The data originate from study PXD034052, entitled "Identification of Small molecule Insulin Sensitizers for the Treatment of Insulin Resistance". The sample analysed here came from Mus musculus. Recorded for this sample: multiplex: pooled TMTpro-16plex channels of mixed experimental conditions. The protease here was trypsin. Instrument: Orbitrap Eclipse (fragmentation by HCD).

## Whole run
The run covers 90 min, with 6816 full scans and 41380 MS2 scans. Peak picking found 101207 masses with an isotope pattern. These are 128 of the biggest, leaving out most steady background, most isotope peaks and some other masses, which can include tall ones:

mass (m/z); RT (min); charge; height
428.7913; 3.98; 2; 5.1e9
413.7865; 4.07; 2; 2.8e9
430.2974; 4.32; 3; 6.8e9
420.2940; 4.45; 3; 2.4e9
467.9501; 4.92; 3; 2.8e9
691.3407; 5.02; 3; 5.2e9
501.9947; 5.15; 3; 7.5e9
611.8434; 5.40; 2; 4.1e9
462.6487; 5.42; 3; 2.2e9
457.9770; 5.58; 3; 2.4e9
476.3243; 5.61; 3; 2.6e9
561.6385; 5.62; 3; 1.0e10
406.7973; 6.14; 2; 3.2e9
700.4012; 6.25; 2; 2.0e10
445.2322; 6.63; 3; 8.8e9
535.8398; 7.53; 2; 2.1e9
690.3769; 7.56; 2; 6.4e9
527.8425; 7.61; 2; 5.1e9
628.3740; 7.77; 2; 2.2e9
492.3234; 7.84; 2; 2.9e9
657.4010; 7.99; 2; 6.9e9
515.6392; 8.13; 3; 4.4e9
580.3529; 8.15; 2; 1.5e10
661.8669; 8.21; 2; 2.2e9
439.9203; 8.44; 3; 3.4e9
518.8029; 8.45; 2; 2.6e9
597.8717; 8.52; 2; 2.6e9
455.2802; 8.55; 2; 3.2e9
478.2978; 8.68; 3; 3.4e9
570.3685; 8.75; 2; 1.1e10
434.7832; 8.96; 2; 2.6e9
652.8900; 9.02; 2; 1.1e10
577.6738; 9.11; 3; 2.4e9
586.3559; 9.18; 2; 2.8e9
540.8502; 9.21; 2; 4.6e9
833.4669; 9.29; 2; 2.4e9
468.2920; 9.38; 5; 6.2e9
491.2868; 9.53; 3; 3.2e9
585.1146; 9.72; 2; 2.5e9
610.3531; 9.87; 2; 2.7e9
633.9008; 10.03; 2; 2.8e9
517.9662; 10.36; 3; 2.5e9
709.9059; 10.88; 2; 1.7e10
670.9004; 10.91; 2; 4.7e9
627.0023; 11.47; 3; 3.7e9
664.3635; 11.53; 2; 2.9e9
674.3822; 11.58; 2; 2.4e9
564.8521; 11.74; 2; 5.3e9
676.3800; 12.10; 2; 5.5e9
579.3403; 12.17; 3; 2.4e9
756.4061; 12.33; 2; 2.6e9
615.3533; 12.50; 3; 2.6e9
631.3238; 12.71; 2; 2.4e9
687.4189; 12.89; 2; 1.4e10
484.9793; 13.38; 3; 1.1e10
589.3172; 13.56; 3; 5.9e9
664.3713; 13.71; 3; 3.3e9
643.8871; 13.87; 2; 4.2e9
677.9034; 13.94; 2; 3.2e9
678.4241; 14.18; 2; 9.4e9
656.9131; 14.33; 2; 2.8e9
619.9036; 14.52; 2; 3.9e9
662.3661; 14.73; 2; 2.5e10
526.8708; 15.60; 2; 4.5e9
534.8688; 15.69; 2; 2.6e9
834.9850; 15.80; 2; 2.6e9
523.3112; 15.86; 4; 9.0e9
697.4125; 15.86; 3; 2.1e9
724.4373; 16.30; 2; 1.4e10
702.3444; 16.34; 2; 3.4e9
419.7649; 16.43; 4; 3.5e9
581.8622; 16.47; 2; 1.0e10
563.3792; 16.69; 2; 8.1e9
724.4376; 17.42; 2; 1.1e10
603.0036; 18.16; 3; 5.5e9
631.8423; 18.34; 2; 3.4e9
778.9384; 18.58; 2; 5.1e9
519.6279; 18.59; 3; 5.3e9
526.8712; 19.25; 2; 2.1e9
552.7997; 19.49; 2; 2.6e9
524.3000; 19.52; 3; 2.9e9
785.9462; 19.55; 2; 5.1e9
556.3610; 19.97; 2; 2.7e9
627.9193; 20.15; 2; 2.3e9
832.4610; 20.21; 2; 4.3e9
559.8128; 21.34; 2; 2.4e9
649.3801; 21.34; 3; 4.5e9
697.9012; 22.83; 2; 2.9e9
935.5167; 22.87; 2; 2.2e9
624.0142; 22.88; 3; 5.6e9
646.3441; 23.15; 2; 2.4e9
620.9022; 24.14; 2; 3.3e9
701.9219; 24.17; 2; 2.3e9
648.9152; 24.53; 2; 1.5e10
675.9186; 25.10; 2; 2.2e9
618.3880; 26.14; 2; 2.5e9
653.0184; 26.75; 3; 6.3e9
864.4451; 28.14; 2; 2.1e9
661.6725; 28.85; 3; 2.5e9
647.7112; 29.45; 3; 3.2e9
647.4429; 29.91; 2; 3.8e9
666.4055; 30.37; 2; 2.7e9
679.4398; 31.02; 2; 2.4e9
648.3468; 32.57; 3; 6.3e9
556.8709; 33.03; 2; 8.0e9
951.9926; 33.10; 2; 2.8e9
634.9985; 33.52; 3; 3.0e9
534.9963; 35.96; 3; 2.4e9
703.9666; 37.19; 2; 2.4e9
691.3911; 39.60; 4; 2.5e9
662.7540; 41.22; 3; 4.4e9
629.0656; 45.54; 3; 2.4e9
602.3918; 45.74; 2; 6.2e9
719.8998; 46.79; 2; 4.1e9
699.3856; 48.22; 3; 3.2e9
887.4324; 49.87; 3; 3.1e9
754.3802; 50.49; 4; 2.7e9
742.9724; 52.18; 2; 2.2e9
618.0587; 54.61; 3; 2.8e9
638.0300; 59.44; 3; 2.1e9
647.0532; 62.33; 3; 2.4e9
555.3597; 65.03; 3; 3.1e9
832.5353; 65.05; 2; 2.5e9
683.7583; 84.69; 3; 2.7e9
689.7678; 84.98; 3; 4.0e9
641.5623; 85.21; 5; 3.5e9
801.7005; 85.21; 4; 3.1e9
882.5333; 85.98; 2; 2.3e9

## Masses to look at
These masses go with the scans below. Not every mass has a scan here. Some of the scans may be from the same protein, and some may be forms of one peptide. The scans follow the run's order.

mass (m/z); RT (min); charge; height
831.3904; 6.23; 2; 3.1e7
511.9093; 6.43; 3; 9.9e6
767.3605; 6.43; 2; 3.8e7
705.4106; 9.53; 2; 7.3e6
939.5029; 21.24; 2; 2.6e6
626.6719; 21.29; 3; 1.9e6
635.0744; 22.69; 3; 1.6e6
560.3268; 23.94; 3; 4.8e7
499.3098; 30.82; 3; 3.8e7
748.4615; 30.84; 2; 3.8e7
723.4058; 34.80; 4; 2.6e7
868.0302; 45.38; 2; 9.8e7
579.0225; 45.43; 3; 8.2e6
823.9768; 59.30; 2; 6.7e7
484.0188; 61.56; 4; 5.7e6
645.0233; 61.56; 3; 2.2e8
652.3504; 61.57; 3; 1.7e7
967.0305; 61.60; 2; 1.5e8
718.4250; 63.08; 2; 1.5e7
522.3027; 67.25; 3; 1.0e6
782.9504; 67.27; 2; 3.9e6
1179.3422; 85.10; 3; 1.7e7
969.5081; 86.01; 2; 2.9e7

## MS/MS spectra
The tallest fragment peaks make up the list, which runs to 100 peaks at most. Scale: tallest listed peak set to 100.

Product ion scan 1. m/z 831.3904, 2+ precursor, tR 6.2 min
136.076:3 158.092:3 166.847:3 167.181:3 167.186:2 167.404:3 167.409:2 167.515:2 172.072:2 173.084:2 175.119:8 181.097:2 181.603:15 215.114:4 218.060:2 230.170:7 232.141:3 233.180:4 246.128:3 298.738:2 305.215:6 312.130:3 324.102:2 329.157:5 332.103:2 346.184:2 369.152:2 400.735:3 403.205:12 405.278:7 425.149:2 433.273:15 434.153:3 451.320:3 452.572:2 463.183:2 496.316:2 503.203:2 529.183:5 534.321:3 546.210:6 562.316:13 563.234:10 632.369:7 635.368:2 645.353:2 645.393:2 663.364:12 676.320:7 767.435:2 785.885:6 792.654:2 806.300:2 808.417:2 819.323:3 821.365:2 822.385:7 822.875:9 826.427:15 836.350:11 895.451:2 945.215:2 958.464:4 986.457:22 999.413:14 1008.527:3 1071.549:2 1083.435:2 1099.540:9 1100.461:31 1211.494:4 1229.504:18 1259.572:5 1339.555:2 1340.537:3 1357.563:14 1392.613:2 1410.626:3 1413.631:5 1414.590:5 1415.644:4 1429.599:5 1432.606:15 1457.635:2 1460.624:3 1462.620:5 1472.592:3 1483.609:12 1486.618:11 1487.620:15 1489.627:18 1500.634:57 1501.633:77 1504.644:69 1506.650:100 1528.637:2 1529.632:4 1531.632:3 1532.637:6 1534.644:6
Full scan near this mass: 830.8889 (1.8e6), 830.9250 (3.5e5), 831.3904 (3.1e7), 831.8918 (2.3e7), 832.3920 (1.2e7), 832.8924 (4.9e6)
What it could be:
#1 (tmtpro)-QETYC(cam)IC(cam)GNGR - almost certain
From: Alpha-2-macroglobulin (A2M, Q7SIH1, Bos taurus), a common contaminant
Ions assigned: 136.076 imm Y, 158.092 y1-NH3, 175.119 y1, 215.114 y2-NH3, 232.141 y2, 305.215 intact tag, 329.157 y3-NH3, 332.103 internal C(cam)GN, 346.184 y3, 403.205 y4, 405.278 a1, 425.149 internal TYC(cam), 433.273 b1, 434.153 internal C(cam)IC(cam), 534.321 a2, 546.210 y5-NH3, 562.316 b2, 563.234 y5, 635.368 a3, 645.353 b3-H2O, 663.364 b3, 676.320 y6, 808.417 b4-H2O, 819.323 y7-NH3, 822.385 p-H2O++, 822.875 p-NH3++, 826.427 b4, 836.350 y7, 958.464 a5, 986.457 b5, 999.413 y8, 1071.549 a6, 1083.435 y9-NH3, 1099.540 b6, 1100.461 y9, 1211.494 y10-H2O, 1229.504 y10, 1259.572 b7

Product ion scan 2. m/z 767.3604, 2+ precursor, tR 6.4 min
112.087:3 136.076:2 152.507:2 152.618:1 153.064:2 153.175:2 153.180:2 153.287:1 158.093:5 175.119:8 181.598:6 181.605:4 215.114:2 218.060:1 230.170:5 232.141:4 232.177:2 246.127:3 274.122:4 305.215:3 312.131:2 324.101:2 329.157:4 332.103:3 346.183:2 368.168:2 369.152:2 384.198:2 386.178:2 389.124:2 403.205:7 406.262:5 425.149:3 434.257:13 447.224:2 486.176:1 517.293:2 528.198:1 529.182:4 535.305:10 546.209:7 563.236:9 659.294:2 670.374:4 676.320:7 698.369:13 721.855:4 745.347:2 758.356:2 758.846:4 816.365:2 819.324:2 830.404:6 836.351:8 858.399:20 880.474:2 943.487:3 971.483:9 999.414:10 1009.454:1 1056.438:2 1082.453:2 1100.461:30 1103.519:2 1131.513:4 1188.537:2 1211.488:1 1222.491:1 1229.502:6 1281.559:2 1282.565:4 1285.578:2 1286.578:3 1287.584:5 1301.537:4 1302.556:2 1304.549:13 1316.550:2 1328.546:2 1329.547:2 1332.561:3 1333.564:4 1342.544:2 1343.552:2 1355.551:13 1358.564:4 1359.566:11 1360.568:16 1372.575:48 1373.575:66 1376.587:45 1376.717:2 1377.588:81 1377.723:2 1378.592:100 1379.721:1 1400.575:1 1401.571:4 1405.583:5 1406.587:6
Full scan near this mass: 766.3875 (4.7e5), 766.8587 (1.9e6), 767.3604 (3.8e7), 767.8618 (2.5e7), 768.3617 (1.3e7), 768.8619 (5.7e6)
Compared with scan 1, the neutral mass is about 128.06 Da lighter. Shared peaks include that scan's y2, y3, y4, y5, y6, y7, y8 and y9. Shifted by that mass: that scan's b2 to 434.257 (b1 here), b3 to 535.305 (b2 here), b4 to 698.369 (b3 here), b5 to 858.399 (b4 here), b6 to 971.483 (b5 here).
What it could be:
#1 (tmtpro)-ETYC(cam)IC(cam)GNGR - almost certain
From: Alpha-2-macroglobulin (A2M, Q7SIH1, Bos taurus), a common contaminant
Ions assigned: 112.087 imm R-NH3, 136.076 imm Y, 158.093 y1-NH3, 175.119 y1, 215.114 y2-NH3, 232.141 y2, 305.215 intact tag, 329.157 y3-NH3, 332.103 internal C(cam)GN, 346.183 y3, 386.178 y4-NH3, 389.124 internal C(cam)GNG, 403.205 y4, 406.262 a1, 425.149 internal TYC(cam), 434.257 b1, 517.293 b2-H2O, 535.305 b2, 546.209 y5-NH3, 563.236 y5, 659.294 y6-NH3, 670.374 a3, 676.320 y6, 698.369 b3, 758.356 p-H2O++, 758.846 p-NH3++, 819.324 y7-NH3, 830.404 a4, 836.351 y7, 858.399 b4, 943.487 a5, 971.483 b5, 999.414 y8, 1082.453 y9-H2O, 1100.461 y9, 1103.519 a6, 1131.513 b6, 1188.537 b7

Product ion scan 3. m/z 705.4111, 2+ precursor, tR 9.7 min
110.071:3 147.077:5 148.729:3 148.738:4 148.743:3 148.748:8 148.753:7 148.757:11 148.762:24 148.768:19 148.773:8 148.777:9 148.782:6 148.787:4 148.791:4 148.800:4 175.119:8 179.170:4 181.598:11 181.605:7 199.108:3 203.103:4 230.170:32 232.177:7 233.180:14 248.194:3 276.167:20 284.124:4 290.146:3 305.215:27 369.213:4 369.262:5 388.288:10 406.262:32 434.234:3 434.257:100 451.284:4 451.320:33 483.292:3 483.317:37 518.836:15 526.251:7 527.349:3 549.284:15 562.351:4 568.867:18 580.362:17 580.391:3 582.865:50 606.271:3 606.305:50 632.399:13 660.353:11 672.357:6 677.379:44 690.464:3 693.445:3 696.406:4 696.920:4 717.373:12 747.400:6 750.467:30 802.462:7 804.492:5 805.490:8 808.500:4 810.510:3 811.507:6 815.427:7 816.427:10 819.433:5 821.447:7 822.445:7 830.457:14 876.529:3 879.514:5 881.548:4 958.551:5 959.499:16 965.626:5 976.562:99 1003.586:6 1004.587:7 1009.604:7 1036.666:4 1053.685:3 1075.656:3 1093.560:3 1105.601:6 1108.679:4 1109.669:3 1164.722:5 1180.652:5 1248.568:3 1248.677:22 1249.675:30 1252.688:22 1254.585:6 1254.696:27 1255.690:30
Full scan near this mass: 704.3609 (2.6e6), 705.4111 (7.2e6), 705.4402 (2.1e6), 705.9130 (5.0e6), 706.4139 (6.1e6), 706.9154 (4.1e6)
What it could be:
#1 (tmtpro)-EPEGLEK(tmtpro) - highly likely
#2 (tmtpro)-EPEGIEK(tmtpro) - less likely
I/L variants: identical fragment masses.
From: Alpha-2-macroglobulin (A2M, Q7SIH1, Bos taurus), a common contaminant
Ions assigned, taking the likeliest candidate: 284.124 internal PEG, 305.215 intact tag, 406.262 a1, 434.257 b1, 451.320 y1, 526.251 internal PEGLE, 562.351 y2-H2O, 580.362 y2, 660.353 b3, 693.445 y3, 696.406 p-H2O++, 717.373 b4, 750.467 y4, 802.462 a5, 830.457 b5, 879.514 y5, 958.551 y6-H2O, 959.499 b6, 976.562 y6

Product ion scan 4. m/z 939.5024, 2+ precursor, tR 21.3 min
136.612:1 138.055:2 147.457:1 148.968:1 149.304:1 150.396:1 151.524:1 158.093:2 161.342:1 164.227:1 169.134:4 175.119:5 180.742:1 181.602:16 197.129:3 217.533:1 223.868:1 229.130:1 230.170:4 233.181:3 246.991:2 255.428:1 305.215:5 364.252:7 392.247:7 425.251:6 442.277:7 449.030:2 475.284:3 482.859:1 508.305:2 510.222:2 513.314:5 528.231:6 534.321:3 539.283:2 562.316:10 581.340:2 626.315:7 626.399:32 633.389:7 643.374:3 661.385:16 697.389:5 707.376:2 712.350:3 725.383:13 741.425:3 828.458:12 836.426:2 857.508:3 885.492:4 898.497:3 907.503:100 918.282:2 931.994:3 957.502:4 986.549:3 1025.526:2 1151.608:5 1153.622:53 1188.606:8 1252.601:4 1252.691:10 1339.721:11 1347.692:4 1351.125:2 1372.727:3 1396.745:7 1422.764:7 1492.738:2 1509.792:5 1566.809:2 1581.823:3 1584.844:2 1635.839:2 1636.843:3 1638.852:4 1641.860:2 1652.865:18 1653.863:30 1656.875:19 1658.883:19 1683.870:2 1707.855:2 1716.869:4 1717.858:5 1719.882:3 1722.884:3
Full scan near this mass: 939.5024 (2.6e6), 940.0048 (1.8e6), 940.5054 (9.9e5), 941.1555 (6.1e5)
What it could be:
#1 (tmtpro)-SM(ox)SVPVESDIAPVAR - almost certain
From: Alpha-2-macroglobulin (A2M, Q7SIH1, Bos taurus), a common contaminant
Ions assigned: 158.093 y1-NH3, 175.119 y1, 229.130 y2-NH3, 305.215 intact tag, 364.252 a1, 392.247 b1, 425.251 y4-NH3, 442.277 y4, 475.284 b2-CH4SO, 513.314 y5, 528.231 internal PVESD, 539.283 b2, 562.316 b3-CH4SO, 626.315 b3, 626.399 y6, 661.385 b4-CH4SO, 697.389 a4, 707.376 b4-H2O, 725.383 b4, 741.425 y7, 828.458 y8, 857.508 b6-CH4SO, 907.503 p-CH4SO++, 957.502 y9, 986.549 b7-CH4SO, 1153.622 y11, 1188.606 b9-CH4SO, 1252.601 b9, 1252.691 y12, 1339.721 y13, 1372.727 b11-CH4SO, 1422.764 y14-CH4SO

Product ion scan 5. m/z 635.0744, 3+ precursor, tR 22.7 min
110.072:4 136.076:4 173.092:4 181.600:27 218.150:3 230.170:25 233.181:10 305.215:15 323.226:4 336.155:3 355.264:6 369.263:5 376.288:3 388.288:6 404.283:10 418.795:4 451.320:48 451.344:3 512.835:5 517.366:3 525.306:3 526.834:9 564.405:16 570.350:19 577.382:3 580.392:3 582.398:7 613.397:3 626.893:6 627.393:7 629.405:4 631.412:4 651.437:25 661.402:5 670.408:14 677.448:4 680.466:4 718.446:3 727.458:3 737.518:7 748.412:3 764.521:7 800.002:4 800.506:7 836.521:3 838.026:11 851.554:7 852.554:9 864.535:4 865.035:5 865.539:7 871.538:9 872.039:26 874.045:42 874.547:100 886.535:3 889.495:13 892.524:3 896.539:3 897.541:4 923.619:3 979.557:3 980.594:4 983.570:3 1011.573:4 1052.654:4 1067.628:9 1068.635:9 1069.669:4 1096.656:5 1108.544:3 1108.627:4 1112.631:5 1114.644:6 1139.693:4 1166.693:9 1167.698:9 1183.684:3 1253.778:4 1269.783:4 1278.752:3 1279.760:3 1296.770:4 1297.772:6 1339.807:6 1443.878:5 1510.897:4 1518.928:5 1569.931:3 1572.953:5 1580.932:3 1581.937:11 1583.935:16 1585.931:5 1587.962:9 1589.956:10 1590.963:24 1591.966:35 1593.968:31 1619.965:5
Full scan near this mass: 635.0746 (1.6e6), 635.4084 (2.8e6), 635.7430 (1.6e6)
What it could be:
#1 (tmtpro)-K(tmtpro)VSESLSLK(tmtpro) - almost certain
From: Alpha-2-macroglobulin (A2M, Q7SIH1, Bos taurus), a common contaminant
Ions assigned: 305.215 intact tag, 369.263 b1++, 418.795 b2++, 451.320 y1, 526.834 b4++, 564.405 y2, 570.350 b5++, 626.893 b6++, 627.393 b6++ isotope, 651.437 y3, 661.402 b7-H2O++, 670.408 b7++, 737.518 b1, 764.521 y4, 851.554 y5, 923.619 b3, 980.594 y6, 1052.654 b4, 1067.628 y7, 1068.635 y7 isotope, 1139.693 b5, 1166.693 y8, 1167.698 y8 isotope, 1339.807 b7

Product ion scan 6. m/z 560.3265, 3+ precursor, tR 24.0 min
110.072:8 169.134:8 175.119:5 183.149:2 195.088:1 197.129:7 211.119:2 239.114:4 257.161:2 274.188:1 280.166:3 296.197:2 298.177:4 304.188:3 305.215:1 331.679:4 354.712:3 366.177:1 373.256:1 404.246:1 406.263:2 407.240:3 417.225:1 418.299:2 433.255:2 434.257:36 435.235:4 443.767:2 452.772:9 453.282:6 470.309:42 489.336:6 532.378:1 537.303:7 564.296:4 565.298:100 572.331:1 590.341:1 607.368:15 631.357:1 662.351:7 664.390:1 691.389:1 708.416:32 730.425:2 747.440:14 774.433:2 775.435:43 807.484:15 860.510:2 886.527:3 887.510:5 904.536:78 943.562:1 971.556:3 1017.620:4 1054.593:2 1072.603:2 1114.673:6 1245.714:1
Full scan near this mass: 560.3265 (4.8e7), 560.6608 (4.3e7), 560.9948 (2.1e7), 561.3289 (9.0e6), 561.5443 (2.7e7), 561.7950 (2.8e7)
What it could be:
#1 (tmtpro)-EMPLPVTHPVVR - almost certain
From: Alpha-2-macroglobulin (A2M, Q7SIH1, Bos taurus), a common contaminant
Ions assigned: 110.072 imm H, 169.134 internal PV-CO, 175.119 y1, 197.129 internal PV, 211.119 internal TH-CO, 239.114 internal TH, 257.161 y2-NH3, 274.188 y2, 280.166 internal PVT-H2O, 296.197 internal PVV, 298.177 internal PVT, 304.188 y5++, 305.215 intact tag, 354.712 y6++, 373.256 y3, 404.246 y7++, 406.263 a1, 433.255 internal HPVV, 434.257 b1, 435.235 internal PVTH, 443.767 y8-H2O++, 452.772 y8++, 453.282 y4-NH3, 470.309 y4, 537.303 a2, 565.298 b2, 590.341 y5-NH3, 607.368 y5, 631.357 internal PVTHPV, 662.351 b3, 691.389 y6-NH3, 708.416 y6, 747.440 a4, 775.435 b4, 807.484 y7, 886.527 y8-H2O, 887.510 y8-NH3, 904.536 y8, 943.562 a6, 971.556 b6, 1017.620 y9, 1054.593 b7-H2O, 1072.603 b7, 1114.673 y10, 1245.714 y11

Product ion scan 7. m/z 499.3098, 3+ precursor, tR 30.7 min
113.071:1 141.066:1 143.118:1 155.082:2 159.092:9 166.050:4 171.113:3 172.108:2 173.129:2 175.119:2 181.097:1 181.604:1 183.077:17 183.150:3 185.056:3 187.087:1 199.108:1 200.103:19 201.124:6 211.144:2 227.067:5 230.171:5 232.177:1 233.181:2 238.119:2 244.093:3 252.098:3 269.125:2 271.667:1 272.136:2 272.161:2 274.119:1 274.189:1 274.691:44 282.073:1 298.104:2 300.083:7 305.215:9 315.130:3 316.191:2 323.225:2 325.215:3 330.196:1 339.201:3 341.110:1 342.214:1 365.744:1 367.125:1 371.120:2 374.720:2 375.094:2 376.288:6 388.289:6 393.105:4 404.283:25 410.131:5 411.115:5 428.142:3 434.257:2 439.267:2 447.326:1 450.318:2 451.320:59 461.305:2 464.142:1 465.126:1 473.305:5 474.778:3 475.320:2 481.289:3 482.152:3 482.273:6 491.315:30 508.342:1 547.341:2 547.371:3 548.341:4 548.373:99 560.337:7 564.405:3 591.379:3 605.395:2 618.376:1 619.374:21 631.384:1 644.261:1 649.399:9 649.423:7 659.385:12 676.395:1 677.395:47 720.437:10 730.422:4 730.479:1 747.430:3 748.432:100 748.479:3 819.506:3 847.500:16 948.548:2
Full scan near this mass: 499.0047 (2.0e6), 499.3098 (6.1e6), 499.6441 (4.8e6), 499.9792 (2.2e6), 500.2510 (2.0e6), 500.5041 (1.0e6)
What it could be:
#1 (tmtpro)-VSWAVTPK(tmtpro) - almost certain
From: Alpha-2-macroglobulin (A2M, Q7SIH1, Bos taurus), a common contaminant
Ions assigned: 143.118 internal AV-CO, 159.092 imm W, 171.113 internal AV, 173.129 internal VT-CO, 181.097 internal TP-H2O, 199.108 internal TP, 201.124 internal VT, 272.161 internal AVT, 274.119 internal SW, 274.691 y2++, 305.215 intact tag, 325.215 y3++, 365.744 y4-H2O++, 376.288 a1, 404.283 b1, 451.320 y1, 473.305 b2-H2O, 491.315 b2, 548.373 y2, 649.399 a3, 649.423 y3, 659.385 b3-H2O, 677.395 b3, 720.437 a4, 730.422 b4-H2O, 730.479 y4-H2O, 748.432 b4, 819.506 a5, 847.500 b5, 948.548 b6

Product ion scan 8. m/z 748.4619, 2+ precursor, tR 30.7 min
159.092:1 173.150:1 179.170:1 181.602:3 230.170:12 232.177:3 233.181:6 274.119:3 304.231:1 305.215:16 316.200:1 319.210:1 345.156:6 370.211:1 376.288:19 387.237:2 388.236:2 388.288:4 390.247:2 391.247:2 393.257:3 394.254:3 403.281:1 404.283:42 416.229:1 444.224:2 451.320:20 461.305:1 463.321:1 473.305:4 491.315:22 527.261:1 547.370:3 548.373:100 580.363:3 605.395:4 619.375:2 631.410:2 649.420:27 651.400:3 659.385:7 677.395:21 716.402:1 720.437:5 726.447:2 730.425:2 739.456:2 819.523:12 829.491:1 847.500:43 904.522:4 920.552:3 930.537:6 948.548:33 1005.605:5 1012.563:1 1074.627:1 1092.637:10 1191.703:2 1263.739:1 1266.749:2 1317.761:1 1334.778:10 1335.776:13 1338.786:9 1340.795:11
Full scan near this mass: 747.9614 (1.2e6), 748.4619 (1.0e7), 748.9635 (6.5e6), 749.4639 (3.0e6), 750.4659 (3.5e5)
Same neutral mass as scan 7, at another charge and at about the same time. The peaks in common include that scan's b1, b2, b3, b5, b6, y1, y2 and y3.
What it could be:
#1 (tmtpro)-VSWAVTPK(tmtpro) - almost certain
From: Alpha-2-macroglobulin (A2M, Q7SIH1, Bos taurus), a common contaminant
Ions assigned: 159.092 imm W, 274.119 internal SW, 305.215 intact tag, 345.156 internal SWA, 376.288 a1, 404.283 b1, 444.224 internal SWAV, 451.320 y1, 463.321 a2, 473.305 b2-H2O, 491.315 b2, 548.373 y2, 631.410 y3-H2O, 649.420 y3, 659.385 b3-H2O, 677.395 b3, 730.425 b4-H2O, 739.456 p-H2O++, 819.523 y5, 829.491 b5-H2O, 847.500 b5, 920.552 a6, 930.537 b6-H2O, 948.548 b6, 1005.605 y6, 1074.627 y7-H2O, 1092.637 y7

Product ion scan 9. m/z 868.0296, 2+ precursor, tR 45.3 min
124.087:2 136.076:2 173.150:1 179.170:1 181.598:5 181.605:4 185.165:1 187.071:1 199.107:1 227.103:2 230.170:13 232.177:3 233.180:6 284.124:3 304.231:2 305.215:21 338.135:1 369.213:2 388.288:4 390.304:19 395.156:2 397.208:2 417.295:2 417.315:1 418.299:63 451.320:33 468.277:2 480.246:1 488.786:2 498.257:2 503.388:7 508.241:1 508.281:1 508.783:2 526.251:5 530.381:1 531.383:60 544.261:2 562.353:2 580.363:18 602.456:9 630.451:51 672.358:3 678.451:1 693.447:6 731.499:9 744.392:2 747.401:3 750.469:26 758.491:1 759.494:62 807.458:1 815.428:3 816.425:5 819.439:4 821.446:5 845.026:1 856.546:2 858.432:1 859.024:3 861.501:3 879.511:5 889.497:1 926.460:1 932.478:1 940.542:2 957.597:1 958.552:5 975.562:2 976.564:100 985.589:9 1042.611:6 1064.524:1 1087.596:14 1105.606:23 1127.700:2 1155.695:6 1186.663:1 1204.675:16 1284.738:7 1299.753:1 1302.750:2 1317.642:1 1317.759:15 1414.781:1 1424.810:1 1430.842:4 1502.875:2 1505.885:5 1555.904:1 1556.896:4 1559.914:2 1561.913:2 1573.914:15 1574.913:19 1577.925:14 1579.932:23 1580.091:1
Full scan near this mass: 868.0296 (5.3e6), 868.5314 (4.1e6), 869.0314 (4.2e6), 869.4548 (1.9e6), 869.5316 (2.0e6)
Against scan 3, the neutral mass is about 325.24 Da heavier. The peaks in common include scan 3's y1, y2, y3, y4, y5 and y6. Moved by the same mass: that scan's b1 to 759.494 (b4 here), b3 to 985.589 (b6 here), b4 to 1042.611 (b7 here), b5 to 1155.695 (b8 here), b6 to 1284.738 (b9 here).
What it could be:
#1 (tmtpro)-LLVEPEGLEK(tmtpro) - almost certain
From: Alpha-2-macroglobulin (A2M, Q7SIH1, Bos taurus), a common contaminant
Ions assigned: 187.071 internal EG, 199.107 internal EP-CO, 227.103 internal EP, 284.124 internal PEG, 305.215 intact tag, 390.304 a1, 397.208 internal PEGL, 418.299 b1, 451.320 y1, 488.786 y6++, 503.388 a2, 526.251 internal PEGLE, 531.383 b2, 562.353 y2-H2O, 580.363 y2, 602.456 a3, 630.451 b3, 693.447 y3, 731.499 a4, 750.469 y4, 759.494 b4, 856.546 b5, 859.024 p-H2O++, 861.501 y5-H2O, 879.511 y5, 957.597 a6, 958.552 y6-H2O, 976.564 y6, 985.589 b6, 1042.611 b7, 1087.596 y7-H2O, 1105.606 y7, 1127.700 a8, 1155.695 b8, 1186.663 y8-H2O, 1204.675 y8, 1284.738 b9, 1299.753 y9-H2O, 1317.759 y9

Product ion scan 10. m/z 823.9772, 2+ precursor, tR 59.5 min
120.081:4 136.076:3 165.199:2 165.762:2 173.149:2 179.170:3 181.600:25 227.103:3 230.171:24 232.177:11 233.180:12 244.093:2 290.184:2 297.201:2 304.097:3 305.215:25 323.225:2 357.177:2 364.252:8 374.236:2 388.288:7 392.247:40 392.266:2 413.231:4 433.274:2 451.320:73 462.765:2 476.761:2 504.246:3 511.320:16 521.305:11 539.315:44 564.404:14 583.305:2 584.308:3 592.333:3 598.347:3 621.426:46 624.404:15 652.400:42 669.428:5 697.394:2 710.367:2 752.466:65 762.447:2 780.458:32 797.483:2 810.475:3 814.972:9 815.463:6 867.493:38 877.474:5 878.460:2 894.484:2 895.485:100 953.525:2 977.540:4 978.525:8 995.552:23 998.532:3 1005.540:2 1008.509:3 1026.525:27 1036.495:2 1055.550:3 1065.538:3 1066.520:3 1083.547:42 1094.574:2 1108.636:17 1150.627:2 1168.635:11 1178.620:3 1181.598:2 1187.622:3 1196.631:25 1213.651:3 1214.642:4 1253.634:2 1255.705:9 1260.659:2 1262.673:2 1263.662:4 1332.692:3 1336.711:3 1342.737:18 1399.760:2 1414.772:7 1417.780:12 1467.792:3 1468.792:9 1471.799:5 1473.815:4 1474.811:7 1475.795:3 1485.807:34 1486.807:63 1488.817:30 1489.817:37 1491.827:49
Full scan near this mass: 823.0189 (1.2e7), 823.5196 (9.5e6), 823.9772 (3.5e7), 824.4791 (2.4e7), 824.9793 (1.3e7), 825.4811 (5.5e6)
What it could be:
#1 (tmtpro)-SFLQDMGLK(tmtpro) - almost certain
From: Alpha-2-macroglobulin (A2M, Q7SIH1, Bos taurus), a common contaminant
Ions assigned: 120.081 imm F, 244.093 internal QD, 304.097 internal DMG, 305.215 intact tag, 357.177 internal LQD, 364.252 a1, 392.247 b1, 451.320 y1, 504.246 internal FLQD, 511.320 a2, 521.305 b2-H2O, 539.315 b2, 564.404 y2, 621.426 y3, 624.404 a3, 652.400 b3, 752.466 y4, 762.447 b4-H2O, 780.458 b4, 814.972 p-H2O++, 815.463 p-NH3++, 867.493 y5, 877.474 b5-H2O, 878.460 b5-NH3, 895.485 b5, 977.540 y6-H2O, 978.525 y6-NH3, 995.552 y6, 998.532 a6, 1008.509 b6-H2O, 1026.525 b6, 1055.550 a7, 1065.538 b7-H2O, 1066.520 b7-NH3, 1083.547 b7, 1108.636 y7, 1168.635 a8, 1178.620 b8-H2O, 1196.631 b8, 1255.705 y8

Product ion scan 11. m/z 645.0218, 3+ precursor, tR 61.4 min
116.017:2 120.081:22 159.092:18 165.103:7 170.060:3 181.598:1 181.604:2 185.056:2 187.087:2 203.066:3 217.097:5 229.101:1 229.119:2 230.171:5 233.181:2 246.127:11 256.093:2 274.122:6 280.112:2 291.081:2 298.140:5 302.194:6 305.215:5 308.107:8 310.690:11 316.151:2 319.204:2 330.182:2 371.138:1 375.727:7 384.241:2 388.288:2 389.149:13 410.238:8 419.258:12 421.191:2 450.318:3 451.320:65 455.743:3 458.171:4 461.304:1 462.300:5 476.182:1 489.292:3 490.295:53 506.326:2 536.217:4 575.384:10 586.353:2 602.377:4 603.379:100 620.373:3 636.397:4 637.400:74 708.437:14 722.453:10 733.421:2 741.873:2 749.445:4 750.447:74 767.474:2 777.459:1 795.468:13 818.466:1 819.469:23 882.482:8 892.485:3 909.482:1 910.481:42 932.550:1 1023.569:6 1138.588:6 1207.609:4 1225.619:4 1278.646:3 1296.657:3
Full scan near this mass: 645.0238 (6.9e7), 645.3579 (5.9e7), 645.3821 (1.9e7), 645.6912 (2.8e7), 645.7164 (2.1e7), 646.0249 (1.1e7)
What it could be:
#1 (tmtpro)-NALFC(cam)LDSAWK(tmtpro) - almost certain
From: Alpha-2-macroglobulin (A2M, Q7SIH1, Bos taurus), a common contaminant
Ions assigned: 120.081 imm F, 159.092 imm W, 185.056 internal DS-H2O, 203.066 internal DS, 229.119 internal LD, 246.127 internal C(cam)L-CO, 274.122 internal C(cam)L, 280.112 internal FC(cam)-CO, 298.140 internal LDS-H2O, 305.215 intact tag, 308.107 internal FC(cam), 310.690 y2-NH3++, 316.151 internal LDS, 319.204 y2++, 389.149 internal C(cam)LD, 419.258 b1, 421.191 internal LFC(cam), 451.320 y1, 462.300 a2, 476.182 internal C(cam)LDS, 490.295 b2, 536.217 internal FC(cam)LD, 575.384 a3, 586.353 b3-NH3, 603.379 b3, 620.373 y2-NH3, 637.400 y2, 708.437 y3, 722.453 a4, 733.421 b4-NH3, 750.447 b4, 777.459 y4-H2O, 795.468 y4, 882.482 a5, 892.485 y5-H2O, 910.481 b5, 1023.569 b6, 1138.588 b7, 1207.609 b8-H2O, 1225.619 b8, 1278.646 b9-H2O, 1296.657 b9

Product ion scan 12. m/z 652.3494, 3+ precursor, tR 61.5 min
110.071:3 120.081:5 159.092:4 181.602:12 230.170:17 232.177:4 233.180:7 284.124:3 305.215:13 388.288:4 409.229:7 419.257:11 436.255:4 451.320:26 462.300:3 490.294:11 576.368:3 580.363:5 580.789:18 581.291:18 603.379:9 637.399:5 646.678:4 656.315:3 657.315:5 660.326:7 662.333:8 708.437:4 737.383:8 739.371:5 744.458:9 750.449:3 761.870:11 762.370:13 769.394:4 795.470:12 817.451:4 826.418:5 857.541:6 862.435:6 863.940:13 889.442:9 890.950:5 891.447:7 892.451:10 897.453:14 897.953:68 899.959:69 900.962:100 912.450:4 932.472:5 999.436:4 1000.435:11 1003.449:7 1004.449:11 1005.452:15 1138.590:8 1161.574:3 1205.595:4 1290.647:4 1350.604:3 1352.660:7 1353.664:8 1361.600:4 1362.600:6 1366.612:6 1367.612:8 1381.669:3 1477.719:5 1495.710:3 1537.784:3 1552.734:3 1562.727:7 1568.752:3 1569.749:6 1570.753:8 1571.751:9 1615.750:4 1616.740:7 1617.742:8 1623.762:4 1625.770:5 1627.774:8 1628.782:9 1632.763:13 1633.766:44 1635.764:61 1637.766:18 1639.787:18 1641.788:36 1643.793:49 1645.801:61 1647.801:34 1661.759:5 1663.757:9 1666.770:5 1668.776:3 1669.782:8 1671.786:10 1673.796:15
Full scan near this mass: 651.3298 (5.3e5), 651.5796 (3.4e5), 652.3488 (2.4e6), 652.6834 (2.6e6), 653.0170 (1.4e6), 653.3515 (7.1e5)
What it could be: none found

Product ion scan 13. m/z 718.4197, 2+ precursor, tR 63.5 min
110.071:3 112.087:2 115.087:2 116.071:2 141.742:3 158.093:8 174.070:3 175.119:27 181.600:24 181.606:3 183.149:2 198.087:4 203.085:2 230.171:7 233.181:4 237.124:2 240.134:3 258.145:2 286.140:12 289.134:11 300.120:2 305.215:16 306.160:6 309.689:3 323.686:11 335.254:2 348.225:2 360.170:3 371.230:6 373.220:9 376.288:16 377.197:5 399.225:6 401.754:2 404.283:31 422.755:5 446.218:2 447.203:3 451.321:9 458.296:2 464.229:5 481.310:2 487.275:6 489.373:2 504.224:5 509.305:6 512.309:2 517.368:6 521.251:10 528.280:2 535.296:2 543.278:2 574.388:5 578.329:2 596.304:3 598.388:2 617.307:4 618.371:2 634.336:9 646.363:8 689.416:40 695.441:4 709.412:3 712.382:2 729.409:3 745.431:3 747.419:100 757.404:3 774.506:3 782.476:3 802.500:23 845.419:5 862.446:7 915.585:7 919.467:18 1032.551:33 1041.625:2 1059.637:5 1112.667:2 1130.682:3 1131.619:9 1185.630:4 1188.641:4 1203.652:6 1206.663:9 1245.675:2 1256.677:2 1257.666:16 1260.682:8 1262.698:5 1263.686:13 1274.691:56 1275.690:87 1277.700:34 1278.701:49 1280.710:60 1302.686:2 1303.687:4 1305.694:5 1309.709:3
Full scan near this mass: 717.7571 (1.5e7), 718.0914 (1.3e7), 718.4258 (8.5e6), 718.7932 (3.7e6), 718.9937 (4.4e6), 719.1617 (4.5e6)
What it could be:
#1 (tmtpro)-VLGDILGSAMR - almost certain
From: Alpha-2-macroglobulin (A2M, Q7SIH1, Bos taurus), a common contaminant
Ions assigned: 112.087 imm R-NH3, 158.093 y1-NH3, 175.119 y1, 203.085 internal AM, 240.134 internal LGS-H2O, 258.145 internal LGS, 286.140 internal LGD, 289.134 y2-NH3, 305.215 intact tag, 306.160 y2, 360.170 y3-NH3, 371.230 internal ILGS, 376.288 a1, 377.197 y3, 399.225 internal LGDI, 404.283 b1, 446.218 y4-H2O, 447.203 y4-NH3, 464.229 y4, 489.373 a2, 504.224 y5-NH3, 517.368 b2, 521.251 y5, 574.388 b3, 617.307 y6-NH3, 634.336 y6, 689.416 b4, 709.412 p-H2O++, 729.409 y7-H2O, 747.419 y7, 774.506 a5, 802.500 b5, 845.419 y8-NH3, 862.446 y8, 915.585 b6, 919.467 y9, 1032.551 y10, 1041.625 b8-H2O, 1059.637 b8, 1112.667 b9-H2O, 1130.682 b9

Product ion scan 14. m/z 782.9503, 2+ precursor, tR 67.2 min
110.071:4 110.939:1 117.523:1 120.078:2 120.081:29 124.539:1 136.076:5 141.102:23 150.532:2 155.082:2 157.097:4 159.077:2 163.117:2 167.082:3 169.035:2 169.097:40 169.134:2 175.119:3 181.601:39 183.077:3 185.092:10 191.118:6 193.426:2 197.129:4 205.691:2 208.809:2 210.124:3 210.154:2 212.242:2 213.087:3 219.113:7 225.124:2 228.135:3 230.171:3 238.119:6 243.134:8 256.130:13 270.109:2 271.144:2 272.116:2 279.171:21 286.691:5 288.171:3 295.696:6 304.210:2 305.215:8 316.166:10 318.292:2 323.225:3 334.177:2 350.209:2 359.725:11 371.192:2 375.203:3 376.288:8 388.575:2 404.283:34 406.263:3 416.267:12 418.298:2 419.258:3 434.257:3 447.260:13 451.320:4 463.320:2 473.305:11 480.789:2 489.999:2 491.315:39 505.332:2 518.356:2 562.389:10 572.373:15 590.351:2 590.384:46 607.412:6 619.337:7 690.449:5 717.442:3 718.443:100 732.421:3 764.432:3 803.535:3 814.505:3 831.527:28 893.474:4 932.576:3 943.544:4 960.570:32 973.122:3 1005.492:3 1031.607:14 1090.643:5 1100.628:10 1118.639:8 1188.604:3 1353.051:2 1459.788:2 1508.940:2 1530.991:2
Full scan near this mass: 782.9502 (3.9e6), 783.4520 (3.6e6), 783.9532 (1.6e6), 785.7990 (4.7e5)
What it could be:
#1 (tmtpro)-VSVQLEASPAFL - almost certain
From: Alpha-2-macroglobulin (A2M, Q7SIH1, Bos taurus), a common contaminant
Ions assigned: 120.081 imm F, 141.102 internal PA-CO, 157.097 internal SP-CO, 159.077 internal AS, 167.082 internal SP-H2O, 169.097 internal PA, 185.092 internal SP, 191.118 internal AF-CO, 219.113 internal AF, 225.124 internal LE-H2O, 228.135 internal VQ, 238.119 internal ASP-H2O, 243.134 internal LE, 256.130 internal ASP, 279.171 y2, 305.215 intact tag, 316.166 internal PAF, 350.209 y3, 371.192 internal QLE, 376.288 a1, 404.283 b1, 447.260 y4, 463.320 a2, 473.305 b2-H2O, 491.315 b2, 562.389 a3, 572.373 b3-H2O, 590.384 b3, 690.449 a4, 718.443 b4, 803.535 a5, 814.505 b5-NH3, 831.527 b5, 932.576 a6, 943.544 b6-NH3, 960.570 b6, 1031.607 b7, 1090.643 a8, 1100.628 b8-H2O, 1118.639 b8

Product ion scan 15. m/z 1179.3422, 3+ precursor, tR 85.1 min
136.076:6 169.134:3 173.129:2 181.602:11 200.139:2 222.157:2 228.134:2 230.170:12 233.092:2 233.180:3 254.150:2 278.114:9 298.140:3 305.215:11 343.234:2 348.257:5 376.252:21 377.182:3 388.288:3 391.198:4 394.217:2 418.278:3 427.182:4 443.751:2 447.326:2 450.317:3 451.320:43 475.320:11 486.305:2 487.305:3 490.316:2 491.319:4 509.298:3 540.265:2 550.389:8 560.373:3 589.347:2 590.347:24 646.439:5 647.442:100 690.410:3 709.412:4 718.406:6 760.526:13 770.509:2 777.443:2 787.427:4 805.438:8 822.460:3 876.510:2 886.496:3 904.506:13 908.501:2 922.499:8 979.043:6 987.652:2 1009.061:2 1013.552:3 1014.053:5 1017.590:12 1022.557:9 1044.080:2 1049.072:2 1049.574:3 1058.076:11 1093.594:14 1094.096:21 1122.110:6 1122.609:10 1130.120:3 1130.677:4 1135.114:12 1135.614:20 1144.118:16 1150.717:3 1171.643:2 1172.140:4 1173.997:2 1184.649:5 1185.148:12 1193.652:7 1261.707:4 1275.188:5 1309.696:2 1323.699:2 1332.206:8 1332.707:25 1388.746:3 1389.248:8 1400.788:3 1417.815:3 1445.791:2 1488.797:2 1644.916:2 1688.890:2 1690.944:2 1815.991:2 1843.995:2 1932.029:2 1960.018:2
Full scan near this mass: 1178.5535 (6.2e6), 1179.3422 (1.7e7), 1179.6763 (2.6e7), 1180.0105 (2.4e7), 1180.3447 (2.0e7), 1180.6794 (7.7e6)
What it could be:
#1 (tmtpro)-AVDQSVLLMRPEAELSAATVYNLLPVK(tmtpro) - almost certain
From: Alpha-2-macroglobulin (A2M, Q7SIH1, Bos taurus), a common contaminant
Ions assigned: 136.076 imm Y, 200.139 internal NL-CO, 228.134 internal NL, 278.114 internal YN, 298.140 internal PEA, 305.215 intact tag, 348.257 a1, 376.252 b1, 377.182 internal VYN, 391.198 internal YNL, 427.182 internal PEAE, 447.326 a2, 451.320 y1, 475.320 b2, 540.265 internal PEAEL, 550.389 y2, 590.347 b3, 647.442 y3, 690.410 a4, 709.412 b10++, 718.406 b4, 760.526 y4, 777.443 a5, 787.427 b5-H2O, 805.438 b5, 822.460 b12++, 876.510 a6, 886.496 b6-H2O, 904.506 b6, 922.499 b14++, 979.043 b15++, 987.652 y6, 1013.552 b16-H2O++, 1014.053 b16-NH3++, 1017.590 b7, 1022.557 b16++, 1049.072 b17-H2O++, 1049.574 b17-H2O++ isotope, 1058.076 b17++, 1093.594 b18++, 1094.096 b18++ isotope, 1130.677 b8, 1135.114 b19-H2O++, 1135.614 b19-NH3++, 1144.118 b19++, 1150.717 y7, 1184.649 b20-H2O++, 1185.148 b20-NH3++, 1193.652 b20++, 1261.707 b9, 1275.188 b21++, 1323.699 b22-NH3++, 1332.206 b22++, 1332.707 b22++ isotope, 1388.746 b23++, 1389.248 b23++ isotope, 1400.788 b10-NH3, 1417.815 b10, 1815.991 a14, 1843.995 b14

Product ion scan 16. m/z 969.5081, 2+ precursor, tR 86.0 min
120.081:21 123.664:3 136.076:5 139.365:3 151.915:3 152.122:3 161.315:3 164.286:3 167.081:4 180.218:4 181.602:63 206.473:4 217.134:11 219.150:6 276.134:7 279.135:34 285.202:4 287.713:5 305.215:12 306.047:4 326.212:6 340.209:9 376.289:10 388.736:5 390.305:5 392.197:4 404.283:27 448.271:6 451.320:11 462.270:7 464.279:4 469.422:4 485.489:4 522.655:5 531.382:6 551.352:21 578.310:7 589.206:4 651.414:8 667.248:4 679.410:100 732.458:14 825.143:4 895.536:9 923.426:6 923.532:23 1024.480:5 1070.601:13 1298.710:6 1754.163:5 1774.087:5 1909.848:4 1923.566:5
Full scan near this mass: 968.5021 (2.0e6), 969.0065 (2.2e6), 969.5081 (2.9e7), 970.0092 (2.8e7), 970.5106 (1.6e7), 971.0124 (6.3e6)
What it could be:
#1 (tmtpro)-VFQPFFVELTM(ox)PY - almost certain
From: Alpha-2-macroglobulin (A2M, Q7SIH1, Bos taurus), a common contaminant
Ions assigned: 120.081 imm F, 136.076 imm Y, 276.134 internal FQ, 279.135 y2, 305.215 intact tag, 376.289 a1, 392.197 internal PFF, 404.283 b1, 551.352 b2, 651.414 a3, 679.410 b3, 895.536 a5, 923.532 b5, 1070.601 b6, 1298.710 b8

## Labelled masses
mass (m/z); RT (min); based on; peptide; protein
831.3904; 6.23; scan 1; (tmtpro)-QETYC(cam)IC(cam)GNGR; A2M of Bos taurus, a contaminant
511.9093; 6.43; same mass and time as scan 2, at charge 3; (tmtpro)-ETYC(cam)IC(cam)GNGR; A2M of Bos taurus, a contaminant
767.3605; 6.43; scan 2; (tmtpro)-ETYC(cam)IC(cam)GNGR; A2M of Bos taurus, a contaminant
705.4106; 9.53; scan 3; (tmtpro)-EPEGLEK(tmtpro); A2M of Bos taurus, a contaminant
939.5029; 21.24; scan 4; (tmtpro)-SM(ox)SVPVESDIAPVAR; A2M of Bos taurus, a contaminant
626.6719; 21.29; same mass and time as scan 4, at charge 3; (tmtpro)-SM(ox)SVPVESDIAPVAR; A2M of Bos taurus, a contaminant
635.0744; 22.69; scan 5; (tmtpro)-K(tmtpro)VSESLSLK(tmtpro); A2M of Bos taurus, a contaminant
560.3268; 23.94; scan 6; (tmtpro)-EMPLPVTHPVVR; A2M of Bos taurus, a contaminant
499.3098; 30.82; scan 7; (tmtpro)-VSWAVTPK(tmtpro); A2M of Bos taurus, a contaminant
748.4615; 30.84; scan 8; (tmtpro)-VSWAVTPK(tmtpro); A2M of Bos taurus, a contaminant
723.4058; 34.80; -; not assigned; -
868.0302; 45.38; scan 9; (tmtpro)-LLVEPEGLEK(tmtpro); A2M of Bos taurus, a contaminant
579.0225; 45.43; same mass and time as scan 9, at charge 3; (tmtpro)-LLVEPEGLEK(tmtpro); A2M of Bos taurus, a contaminant
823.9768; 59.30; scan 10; (tmtpro)-SFLQDMGLK(tmtpro); A2M of Bos taurus, a contaminant
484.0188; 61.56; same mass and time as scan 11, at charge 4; (tmtpro)-NALFC(cam)LDSAWK(tmtpro); A2M of Bos taurus, a contaminant
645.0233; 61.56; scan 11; (tmtpro)-NALFC(cam)LDSAWK(tmtpro); A2M of Bos taurus, a contaminant
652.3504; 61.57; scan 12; not assigned; -
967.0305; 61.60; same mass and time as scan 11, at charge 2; (tmtpro)-NALFC(cam)LDSAWK(tmtpro); A2M of Bos taurus, a contaminant
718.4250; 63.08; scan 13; (tmtpro)-VLGDILGSAMR; A2M of Bos taurus, a contaminant
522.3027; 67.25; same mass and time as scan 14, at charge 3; (tmtpro)-VSVQLEASPAFL; A2M of Bos taurus, a contaminant
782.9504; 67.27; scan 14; (tmtpro)-VSVQLEASPAFL; A2M of Bos taurus, a contaminant
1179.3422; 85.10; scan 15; (tmtpro)-AVDQSVLLMRPEAELSAATVYNLLPVK(tmtpro); A2M of Bos taurus, a contaminant
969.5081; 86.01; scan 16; (tmtpro)-VFQPFFVELTM(ox)PY; A2M of Bos taurus, a contaminant

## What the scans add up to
- Scans 1, 2, 3, 4, 5, 6, 7, 8, 9, 10, 11, 13, 14, 15 and 16: 14 peptides of Alpha-2-macroglobulin (A2M, Q7SIH1, Bos taurus), a common contaminant. These scans cover residues 525-539, 599-625, 670-678, 790-802, 826-837, 844-854, 857-864, 904-913, 963-971, 987-997 and 1148-1170 of its 1510 residues.